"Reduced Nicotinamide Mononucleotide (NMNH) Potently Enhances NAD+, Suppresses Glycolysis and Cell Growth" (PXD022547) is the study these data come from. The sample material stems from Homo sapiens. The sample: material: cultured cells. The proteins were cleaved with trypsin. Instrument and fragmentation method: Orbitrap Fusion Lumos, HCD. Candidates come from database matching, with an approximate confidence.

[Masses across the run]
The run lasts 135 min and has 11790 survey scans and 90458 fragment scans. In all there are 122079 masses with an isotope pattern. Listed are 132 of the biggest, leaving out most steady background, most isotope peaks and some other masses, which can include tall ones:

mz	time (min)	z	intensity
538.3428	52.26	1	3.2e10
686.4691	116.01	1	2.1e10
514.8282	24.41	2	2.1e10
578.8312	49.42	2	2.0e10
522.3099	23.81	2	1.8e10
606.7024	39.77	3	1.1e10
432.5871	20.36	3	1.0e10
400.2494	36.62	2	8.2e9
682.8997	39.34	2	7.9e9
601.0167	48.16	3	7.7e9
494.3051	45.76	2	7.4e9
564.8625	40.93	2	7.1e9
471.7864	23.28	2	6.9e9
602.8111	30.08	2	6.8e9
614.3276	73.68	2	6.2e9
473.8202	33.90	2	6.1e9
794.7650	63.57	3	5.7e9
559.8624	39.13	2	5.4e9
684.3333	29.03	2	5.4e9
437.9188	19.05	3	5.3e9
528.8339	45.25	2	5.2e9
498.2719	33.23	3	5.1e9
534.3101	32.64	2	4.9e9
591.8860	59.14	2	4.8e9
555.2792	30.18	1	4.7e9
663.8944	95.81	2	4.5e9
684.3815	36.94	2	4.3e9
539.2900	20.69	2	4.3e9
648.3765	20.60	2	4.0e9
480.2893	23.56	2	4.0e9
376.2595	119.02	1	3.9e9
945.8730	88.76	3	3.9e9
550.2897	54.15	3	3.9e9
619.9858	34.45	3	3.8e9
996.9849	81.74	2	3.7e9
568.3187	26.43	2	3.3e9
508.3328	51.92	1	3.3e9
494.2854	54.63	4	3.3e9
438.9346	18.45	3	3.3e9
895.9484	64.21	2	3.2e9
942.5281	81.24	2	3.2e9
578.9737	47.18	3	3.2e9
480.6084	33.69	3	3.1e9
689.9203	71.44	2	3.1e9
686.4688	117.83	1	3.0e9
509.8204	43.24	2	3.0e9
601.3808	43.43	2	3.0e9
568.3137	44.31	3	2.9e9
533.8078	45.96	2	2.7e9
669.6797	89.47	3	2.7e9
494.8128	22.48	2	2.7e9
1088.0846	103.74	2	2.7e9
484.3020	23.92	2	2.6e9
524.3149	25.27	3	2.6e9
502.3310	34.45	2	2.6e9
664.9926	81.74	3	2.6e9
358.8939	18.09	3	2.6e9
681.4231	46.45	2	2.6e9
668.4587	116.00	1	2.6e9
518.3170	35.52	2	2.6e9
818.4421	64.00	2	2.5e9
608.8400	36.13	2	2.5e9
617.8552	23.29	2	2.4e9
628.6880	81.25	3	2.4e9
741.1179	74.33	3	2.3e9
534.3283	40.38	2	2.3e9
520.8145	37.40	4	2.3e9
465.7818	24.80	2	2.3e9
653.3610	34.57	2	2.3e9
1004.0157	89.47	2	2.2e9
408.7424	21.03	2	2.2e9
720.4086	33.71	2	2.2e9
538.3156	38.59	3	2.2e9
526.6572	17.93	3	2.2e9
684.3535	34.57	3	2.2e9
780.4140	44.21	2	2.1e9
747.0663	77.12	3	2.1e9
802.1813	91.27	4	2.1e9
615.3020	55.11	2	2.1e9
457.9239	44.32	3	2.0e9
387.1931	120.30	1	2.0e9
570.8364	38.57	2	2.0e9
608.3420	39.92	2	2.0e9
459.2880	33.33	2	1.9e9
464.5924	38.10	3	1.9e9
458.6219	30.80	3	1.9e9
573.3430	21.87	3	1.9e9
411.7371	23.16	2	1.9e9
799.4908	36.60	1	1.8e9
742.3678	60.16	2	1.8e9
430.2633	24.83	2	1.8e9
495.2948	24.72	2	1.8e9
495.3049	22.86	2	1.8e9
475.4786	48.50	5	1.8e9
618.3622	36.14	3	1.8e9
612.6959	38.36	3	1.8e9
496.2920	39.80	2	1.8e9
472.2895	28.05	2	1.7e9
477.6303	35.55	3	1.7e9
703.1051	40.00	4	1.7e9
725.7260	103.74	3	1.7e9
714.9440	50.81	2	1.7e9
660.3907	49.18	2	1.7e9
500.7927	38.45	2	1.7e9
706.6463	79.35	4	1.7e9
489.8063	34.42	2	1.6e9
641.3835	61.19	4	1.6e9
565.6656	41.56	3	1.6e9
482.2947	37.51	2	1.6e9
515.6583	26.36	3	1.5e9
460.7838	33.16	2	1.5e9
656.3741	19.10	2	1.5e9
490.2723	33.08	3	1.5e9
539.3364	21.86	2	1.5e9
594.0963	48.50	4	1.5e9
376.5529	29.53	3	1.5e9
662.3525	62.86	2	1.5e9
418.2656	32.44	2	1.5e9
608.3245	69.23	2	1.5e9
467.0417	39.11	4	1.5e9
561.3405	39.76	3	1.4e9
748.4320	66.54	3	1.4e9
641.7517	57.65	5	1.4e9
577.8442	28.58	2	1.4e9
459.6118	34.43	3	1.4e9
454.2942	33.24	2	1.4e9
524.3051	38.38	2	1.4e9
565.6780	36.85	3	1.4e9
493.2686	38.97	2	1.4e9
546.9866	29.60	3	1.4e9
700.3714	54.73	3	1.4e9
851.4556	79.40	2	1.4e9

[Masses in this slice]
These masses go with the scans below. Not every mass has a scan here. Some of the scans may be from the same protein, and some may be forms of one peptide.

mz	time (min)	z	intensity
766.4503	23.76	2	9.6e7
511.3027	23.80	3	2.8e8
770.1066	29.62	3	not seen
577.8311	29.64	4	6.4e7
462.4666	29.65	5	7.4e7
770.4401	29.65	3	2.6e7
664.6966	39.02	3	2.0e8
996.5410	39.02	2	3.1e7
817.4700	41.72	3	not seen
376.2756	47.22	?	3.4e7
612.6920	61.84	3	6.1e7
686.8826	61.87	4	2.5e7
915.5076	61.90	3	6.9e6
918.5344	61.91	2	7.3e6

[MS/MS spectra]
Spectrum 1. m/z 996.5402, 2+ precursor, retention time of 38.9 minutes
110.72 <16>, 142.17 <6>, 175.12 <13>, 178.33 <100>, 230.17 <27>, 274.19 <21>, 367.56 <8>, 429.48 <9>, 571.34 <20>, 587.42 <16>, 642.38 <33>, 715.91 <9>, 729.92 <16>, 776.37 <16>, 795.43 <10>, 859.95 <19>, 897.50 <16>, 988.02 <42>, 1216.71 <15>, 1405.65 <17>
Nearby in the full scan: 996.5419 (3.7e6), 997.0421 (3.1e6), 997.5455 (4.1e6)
Suggested sequence: (+229.16)-K(+229.16)QQMLENQMEVR, 99%
Ions assigned:
175.12,y1
274.19,y2
776.37,y6
1405.65,y11
587.42,b1
1216.71,b6
729.92,b8 2+
795.43,b9 2+
859.95,b10 2+
988.02,precursor-NH3 2+
230.17,tag ion

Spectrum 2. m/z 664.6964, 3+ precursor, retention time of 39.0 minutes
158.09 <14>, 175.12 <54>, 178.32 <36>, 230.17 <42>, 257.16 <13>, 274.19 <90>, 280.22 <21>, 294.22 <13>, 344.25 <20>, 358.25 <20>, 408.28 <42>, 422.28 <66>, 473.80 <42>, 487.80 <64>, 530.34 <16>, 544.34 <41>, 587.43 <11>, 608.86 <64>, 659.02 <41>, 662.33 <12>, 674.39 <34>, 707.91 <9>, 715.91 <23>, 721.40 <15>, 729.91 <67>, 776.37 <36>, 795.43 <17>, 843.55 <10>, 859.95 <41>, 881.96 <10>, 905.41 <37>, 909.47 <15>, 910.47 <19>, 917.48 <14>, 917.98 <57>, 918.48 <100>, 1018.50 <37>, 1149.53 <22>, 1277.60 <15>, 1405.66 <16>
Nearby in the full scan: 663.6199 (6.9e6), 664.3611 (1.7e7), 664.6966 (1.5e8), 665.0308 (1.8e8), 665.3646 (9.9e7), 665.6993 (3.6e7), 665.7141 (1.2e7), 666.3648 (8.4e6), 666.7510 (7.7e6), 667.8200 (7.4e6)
The same neutral mass as scan 1, in a different charge state and at about the same time. Recurring here: that scan's b1, b8 2+, b9 2+, b10 2+, y1, y2, y6 and y11.
Suggested sequence: (+229.16)-K(+229.16)QQMLENQMEVR, 99%
Ions assigned:
175.12,y1
274.19,y2
662.33,y5
776.37,y6
905.41,y7
1018.50,y8
1149.53,y9
1277.60,y10
1405.66,y11
587.43,b1
294.22,b1 2+
358.25,b2 2+
843.55,b3
422.28,b3 2+
487.80,b4 2+
544.34,b5 2+
608.86,b6 2+
729.91,b8 2+
795.43,b9 2+
859.95,b10 2+
158.09,y1-NH3
257.16,y2-NH3
721.40,b8-NH3 2+
659.02,precursor-NH3 3+
230.17,tag ion

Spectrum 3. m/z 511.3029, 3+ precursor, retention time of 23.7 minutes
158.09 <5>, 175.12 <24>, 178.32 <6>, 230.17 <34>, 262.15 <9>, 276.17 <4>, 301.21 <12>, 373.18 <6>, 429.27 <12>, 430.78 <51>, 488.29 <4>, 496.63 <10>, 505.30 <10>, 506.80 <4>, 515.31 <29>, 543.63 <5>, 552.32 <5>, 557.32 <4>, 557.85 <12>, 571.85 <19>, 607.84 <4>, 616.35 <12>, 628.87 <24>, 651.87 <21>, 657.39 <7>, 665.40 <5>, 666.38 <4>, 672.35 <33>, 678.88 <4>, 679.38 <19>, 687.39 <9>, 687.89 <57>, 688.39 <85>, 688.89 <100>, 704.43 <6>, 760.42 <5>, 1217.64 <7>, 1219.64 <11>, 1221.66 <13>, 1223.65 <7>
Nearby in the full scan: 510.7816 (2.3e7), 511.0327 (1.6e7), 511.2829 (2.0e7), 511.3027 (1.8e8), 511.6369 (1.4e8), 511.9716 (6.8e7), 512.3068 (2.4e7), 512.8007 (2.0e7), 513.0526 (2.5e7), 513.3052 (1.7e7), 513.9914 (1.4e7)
Suggested sequence: (+229.16)-AQQDK(+229.16)LNTR, 99%
Ions assigned:
175.12,y1
276.17,y2
430.78,y5 2+
488.29,y6 2+
552.32,y7 2+
616.35,y8 2+
301.21,b1
429.27,b2
557.32,b3
672.35,b4
515.31,b5 2+
571.85,b6 2+
628.87,b7 2+
158.09,y1-NH3
373.18,y3-NH3
607.84,y8-NH3 2+
506.80,b5-NH3 2+
505.30,precursor-H2O 3+
230.17,tag ion

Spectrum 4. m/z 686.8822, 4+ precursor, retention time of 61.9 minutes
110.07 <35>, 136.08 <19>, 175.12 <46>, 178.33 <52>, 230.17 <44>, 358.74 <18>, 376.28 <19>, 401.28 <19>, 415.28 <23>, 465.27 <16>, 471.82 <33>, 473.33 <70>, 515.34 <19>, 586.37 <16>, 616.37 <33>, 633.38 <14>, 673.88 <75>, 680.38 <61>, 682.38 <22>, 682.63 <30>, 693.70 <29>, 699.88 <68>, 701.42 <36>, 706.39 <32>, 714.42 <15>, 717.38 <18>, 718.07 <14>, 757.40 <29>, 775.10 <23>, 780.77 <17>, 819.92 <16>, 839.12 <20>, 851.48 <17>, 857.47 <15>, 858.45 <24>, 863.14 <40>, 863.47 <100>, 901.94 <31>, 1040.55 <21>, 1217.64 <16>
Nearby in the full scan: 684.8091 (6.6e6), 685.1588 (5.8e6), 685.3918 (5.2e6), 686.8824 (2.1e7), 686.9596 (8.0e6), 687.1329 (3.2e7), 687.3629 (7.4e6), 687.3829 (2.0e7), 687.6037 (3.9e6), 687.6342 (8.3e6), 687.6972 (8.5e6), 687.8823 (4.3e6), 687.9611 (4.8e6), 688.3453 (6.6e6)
Suggested sequence: (+229.16)-EK(+229.16)ILSSDDYGK(+229.16)DLTSVMR, 99%
Ions assigned:
175.12,y1
706.39,y6
699.88,y10 2+
757.40,y11 2+
901.94,y14 2+
358.74,b2 2+
415.28,b3 2+
471.82,b4 2+
515.34,b5 2+
616.37,b7 2+
673.88,b8 2+
680.38,b12 3+
718.07,b13 3+
780.77,b15 3+
857.47,b17 3+
682.38,precursor-H2O 4+
682.63,precursor-NH3 4+
136.08,immonium Y
230.17,tag ion

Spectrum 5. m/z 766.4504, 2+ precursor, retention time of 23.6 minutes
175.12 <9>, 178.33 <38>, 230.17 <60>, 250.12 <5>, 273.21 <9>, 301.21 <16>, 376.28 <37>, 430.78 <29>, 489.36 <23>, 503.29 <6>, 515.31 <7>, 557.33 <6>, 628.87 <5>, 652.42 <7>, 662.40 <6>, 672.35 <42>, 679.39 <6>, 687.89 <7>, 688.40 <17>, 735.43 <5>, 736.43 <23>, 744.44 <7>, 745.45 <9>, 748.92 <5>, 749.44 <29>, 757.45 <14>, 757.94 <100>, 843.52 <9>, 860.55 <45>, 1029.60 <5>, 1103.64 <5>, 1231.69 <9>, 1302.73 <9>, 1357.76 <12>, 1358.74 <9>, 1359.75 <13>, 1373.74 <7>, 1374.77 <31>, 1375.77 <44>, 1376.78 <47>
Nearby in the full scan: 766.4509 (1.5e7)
The same neutral mass as scan 3, at another charge and at about the same time. Recurring here: scan 3's b1, b3, b4, b5 2+, b7 2+, y1 and y5 2+.
Suggested sequence: (+229.16)-AQQDK(+229.16)LNTR, 99%
Ions assigned:
175.12,y1
503.29,y4
860.55,y5
430.78,y5 2+
1103.64,y7
1231.69,y8
301.21,b1
557.33,b3
672.35,b4
515.31,b5 2+
628.87,b7 2+
843.52,y5-NH3
273.21,a1
757.45,precursor-H2O 2+
757.94,precursor-NH3 2+
230.17,tag ion

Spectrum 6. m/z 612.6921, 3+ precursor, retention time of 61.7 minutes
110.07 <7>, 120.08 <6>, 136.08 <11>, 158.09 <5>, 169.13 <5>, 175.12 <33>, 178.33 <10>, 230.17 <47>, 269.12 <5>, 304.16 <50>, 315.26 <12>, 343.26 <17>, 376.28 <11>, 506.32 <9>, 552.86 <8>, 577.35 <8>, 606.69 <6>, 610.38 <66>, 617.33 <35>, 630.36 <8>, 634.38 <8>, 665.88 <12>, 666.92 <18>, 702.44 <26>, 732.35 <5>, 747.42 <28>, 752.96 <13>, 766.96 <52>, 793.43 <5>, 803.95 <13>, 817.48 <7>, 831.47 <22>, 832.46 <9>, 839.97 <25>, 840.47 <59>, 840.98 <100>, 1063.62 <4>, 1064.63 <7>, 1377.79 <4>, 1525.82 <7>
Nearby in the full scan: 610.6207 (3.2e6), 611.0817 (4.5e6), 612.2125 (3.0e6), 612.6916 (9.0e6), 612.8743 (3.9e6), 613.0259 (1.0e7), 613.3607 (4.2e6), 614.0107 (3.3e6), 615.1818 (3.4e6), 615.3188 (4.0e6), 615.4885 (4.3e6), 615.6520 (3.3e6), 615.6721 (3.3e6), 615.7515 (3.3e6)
Suggested sequence: (+229.16)-LYAGLK(+229.16)DLAEER, 99%
Ions assigned:
175.12,y1
304.16,y2
617.33,y5
732.35,y6
630.36,y9 2+
665.88,y10 2+
747.42,y11 2+
343.26,b1
506.32,b2
577.35,b3
634.38,b4
552.86,b6 2+
610.38,b7 2+
666.92,b8 2+
702.44,b9 2+
766.96,b10 2+
831.47,b11 2+
158.09,y1-NH3
315.26,a1
606.69,precursor-H2O 3+
136.08,immonium Y
230.17,tag ion

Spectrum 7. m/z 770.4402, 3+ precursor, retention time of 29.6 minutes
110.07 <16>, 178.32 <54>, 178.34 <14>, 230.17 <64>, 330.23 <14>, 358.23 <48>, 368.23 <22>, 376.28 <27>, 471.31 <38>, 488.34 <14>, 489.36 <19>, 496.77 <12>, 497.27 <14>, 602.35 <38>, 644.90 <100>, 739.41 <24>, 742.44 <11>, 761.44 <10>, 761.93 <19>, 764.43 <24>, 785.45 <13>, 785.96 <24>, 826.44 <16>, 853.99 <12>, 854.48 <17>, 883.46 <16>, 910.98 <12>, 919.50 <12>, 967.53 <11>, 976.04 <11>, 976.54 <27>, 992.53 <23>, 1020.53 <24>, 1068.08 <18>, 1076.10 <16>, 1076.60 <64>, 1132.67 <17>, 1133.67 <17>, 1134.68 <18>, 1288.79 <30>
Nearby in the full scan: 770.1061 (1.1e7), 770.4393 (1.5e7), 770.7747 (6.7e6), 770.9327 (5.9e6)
Suggested sequence: (+229.16)-QLMHSGHPSEK(+229.16)EIK(+229.16) as its M+1 isotope, 99%
Ions assigned:
376.28,y1
489.36,y2
488.34,y4 2+
1288.79,y7
644.90,y7 2+
785.45,y10 2+
853.99,y11 2+
919.50,y12 2+
976.04,y13 2+
358.23,b1
471.31,b2
602.35,b3
739.41,b4
826.44,b5
883.46,b6
1020.53,b7
967.53,y13-NH3 2+
330.23,a1
992.53,a7
764.43,precursor-NH3 3+
110.07,immonium H
230.17,tag ion
785.96,y10 2+ 13C
854.48,y11 2+ 13C
976.54,y13 2+ 13C

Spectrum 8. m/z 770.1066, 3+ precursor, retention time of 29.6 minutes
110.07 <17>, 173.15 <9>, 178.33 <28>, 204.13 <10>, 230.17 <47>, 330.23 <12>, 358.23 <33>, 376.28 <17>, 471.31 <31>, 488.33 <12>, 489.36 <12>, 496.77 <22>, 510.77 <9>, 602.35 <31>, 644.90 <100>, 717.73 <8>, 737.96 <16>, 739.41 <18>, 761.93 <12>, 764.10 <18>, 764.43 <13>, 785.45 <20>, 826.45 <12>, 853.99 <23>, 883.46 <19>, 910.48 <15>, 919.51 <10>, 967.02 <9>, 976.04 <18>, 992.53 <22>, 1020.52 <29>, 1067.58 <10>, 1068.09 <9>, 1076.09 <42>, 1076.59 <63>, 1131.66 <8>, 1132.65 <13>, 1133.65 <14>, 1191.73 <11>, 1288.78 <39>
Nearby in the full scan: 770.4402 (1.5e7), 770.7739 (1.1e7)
Suggested sequence: (+229.16)-QLMHSGHPSEK(+229.16)EIK(+229.16), 99%
Ions assigned:
376.28,y1
489.36,y2
488.33,y4 2+
1191.73,y6
1288.78,y7
644.90,y7 2+
785.45,y10 2+
853.99,y11 2+
919.51,y12 2+
976.04,y13 2+
358.23,b1
471.31,b2
602.35,b3
739.41,b4
826.45,b5
883.46,b6
1020.52,b7
510.77,b7 2+
910.48,b12 2+
967.02,b13 2+
330.23,a1
992.53,a7
764.10,precursor-H2O 3+
764.43,precursor-NH3 3+
110.07,immonium H
230.17,tag ion

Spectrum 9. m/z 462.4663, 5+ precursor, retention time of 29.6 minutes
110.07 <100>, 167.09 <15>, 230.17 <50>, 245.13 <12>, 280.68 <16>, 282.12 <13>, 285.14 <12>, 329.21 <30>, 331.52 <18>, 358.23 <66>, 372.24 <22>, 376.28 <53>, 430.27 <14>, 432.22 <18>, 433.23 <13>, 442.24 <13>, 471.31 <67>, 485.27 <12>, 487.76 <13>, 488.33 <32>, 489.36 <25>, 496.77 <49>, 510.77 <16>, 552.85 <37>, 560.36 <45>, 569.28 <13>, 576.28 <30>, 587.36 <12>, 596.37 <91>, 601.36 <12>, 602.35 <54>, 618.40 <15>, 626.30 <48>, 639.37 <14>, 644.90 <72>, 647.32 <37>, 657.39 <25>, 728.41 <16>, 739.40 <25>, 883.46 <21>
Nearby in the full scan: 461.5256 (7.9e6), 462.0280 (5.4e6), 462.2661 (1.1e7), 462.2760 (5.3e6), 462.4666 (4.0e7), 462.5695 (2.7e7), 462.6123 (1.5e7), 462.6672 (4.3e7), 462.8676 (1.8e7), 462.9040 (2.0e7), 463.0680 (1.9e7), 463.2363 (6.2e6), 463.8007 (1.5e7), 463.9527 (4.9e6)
Same neutral mass as scan 8, in a different charge state and at about the same time. Recurring here: scan 8's b2, b3, b6, b7 2+, y1, y2, y4 2+ and y7 2+.
Suggested sequence: (+229.16)-QLMHSGHPSEK(+229.16)EIK(+229.16), 99%
Ions assigned:
376.28,y1
489.36,y2
618.40,y3
488.33,y4 2+
552.85,y5 2+
596.37,y6 2+
644.90,y7 2+
430.27,y7 3+
358.23,b1
471.31,b2
602.35,b3
883.46,b6
442.24,b6 2+
510.77,b7 2+
587.36,y6-H2O 2+
433.23,b6-H2O 2+
282.12,internal HSG
110.07,immonium H
230.17,tag ion
Looks chimeric with: (+229.16)-WC(+57.02)AIGHQER [z=3] - y3 432.22, y4 569.28, b2 576.28, y5 626.30, b3 647.32

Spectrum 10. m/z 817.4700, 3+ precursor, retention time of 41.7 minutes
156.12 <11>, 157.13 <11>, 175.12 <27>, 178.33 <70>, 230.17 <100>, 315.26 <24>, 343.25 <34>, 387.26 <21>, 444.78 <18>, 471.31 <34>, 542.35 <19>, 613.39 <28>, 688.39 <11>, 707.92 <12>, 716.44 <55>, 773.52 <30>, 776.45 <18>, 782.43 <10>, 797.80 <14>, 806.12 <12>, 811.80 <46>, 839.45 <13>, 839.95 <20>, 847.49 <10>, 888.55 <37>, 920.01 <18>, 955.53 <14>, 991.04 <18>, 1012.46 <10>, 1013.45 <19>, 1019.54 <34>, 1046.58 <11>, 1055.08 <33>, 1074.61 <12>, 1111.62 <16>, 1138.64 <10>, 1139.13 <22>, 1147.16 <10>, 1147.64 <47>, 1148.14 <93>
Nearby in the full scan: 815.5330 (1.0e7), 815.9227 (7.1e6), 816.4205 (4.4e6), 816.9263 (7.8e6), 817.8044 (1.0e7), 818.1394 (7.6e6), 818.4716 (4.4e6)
Suggested sequence: (+229.16)-LQAAYAGDK(+229.16)ADDIQK(+229.16)R, 99%
Ions assigned:
175.12,y1
773.52,y4
387.26,y4 2+
888.55,y5
444.78,y5 2+
1074.61,y7
716.44,y8 2+
343.25,b1
471.31,b2
542.35,b3
613.39,b4
776.45,b5
847.49,b6
1019.54,b8
839.45,b12 2+
1138.64,b15 2+
707.92,y8-NH3 2+
315.26,a1
811.80,precursor-NH3 3+
230.17,tag ion
839.95,b12 2+ 13C

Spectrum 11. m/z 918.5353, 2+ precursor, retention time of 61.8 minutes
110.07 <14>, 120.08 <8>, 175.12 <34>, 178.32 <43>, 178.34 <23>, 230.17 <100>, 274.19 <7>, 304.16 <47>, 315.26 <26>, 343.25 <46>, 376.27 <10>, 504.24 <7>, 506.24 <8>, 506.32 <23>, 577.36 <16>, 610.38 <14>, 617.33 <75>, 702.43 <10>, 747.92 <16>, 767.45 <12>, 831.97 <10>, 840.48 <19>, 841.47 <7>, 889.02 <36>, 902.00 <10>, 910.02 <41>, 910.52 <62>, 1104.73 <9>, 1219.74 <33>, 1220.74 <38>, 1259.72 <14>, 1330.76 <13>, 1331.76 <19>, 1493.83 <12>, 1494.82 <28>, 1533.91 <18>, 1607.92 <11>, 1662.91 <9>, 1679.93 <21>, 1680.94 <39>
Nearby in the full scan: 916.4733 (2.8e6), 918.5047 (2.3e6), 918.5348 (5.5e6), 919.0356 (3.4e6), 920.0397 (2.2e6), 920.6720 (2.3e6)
Same neutral mass as scan 6, at another charge and at about the same time. Shared peaks include scan 6's b1, b2, b3, b7 2+, b9 2+, y1, y2 and y5.
Suggested sequence: (+229.16)-LYAGLK(+229.16)DLAEER, 99%
Ions assigned:
175.12,y1
304.16,y2
504.24,y4
617.33,y5
1259.72,y9
1330.76,y10
1493.83,y11
343.25,b1
506.32,b2
577.36,b3
1104.73,b6
1219.74,b7
610.38,b7 2+
702.43,b9 2+
315.26,a1
910.02,precursor-NH3 2+
230.17,tag ion
910.52,precursor-NH3 2+ 13C
1220.74,b7 13C
1331.76,y10 13C

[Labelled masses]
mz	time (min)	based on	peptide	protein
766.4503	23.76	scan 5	(+229.16)-AQQDK(+229.16)LNTR	SPTBN1
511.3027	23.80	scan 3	(+229.16)-AQQDK(+229.16)LNTR	SPTBN1
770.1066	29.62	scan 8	(+229.16)-QLMHSGHPSEK(+229.16)EIK(+229.16)	SPTBN1
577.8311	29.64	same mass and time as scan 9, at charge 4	(+229.16)-QLMHSGHPSEK(+229.16)EIK(+229.16)	SPTBN1
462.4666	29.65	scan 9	(+229.16)-QLMHSGHPSEK(+229.16)EIK(+229.16)	SPTBN1
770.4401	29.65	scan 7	(+229.16)-QLMHSGHPSEK(+229.16)EIK(+229.16) as its M+1 isotope	SPTBN1
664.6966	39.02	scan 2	(+229.16)-K(+229.16)QQMLENQMEVR	SPTBN1
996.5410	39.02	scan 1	(+229.16)-K(+229.16)QQMLENQMEVR	SPTBN1
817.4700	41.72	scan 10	(+229.16)-LQAAYAGDK(+229.16)ADDIQK(+229.16)R	SPTBN1
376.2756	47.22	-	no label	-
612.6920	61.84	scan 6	(+229.16)-LYAGLK(+229.16)DLAEER	SPTBN1
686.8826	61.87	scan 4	(+229.16)-EK(+229.16)ILSSDDYGK(+229.16)DLTSVMR	SPTBN1
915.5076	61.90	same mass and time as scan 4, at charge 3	(+229.16)-EK(+229.16)ILSSDDYGK(+229.16)DLTSVMR	SPTBN1
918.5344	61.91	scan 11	(+229.16)-LYAGLK(+229.16)DLAEER	SPTBN1

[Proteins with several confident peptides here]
- Scans 1, 2, 3, 4, 5, 6, 7, 8, 9, 10 and 11: 6 peptides of Spectrin beta chain, non-erythrocytic 1 (SPTBN1, Q01082). These scans cover residues 658-675, 914-936, 1421-1432, 1679-1690 and 1870-1885 of its 2364 residues.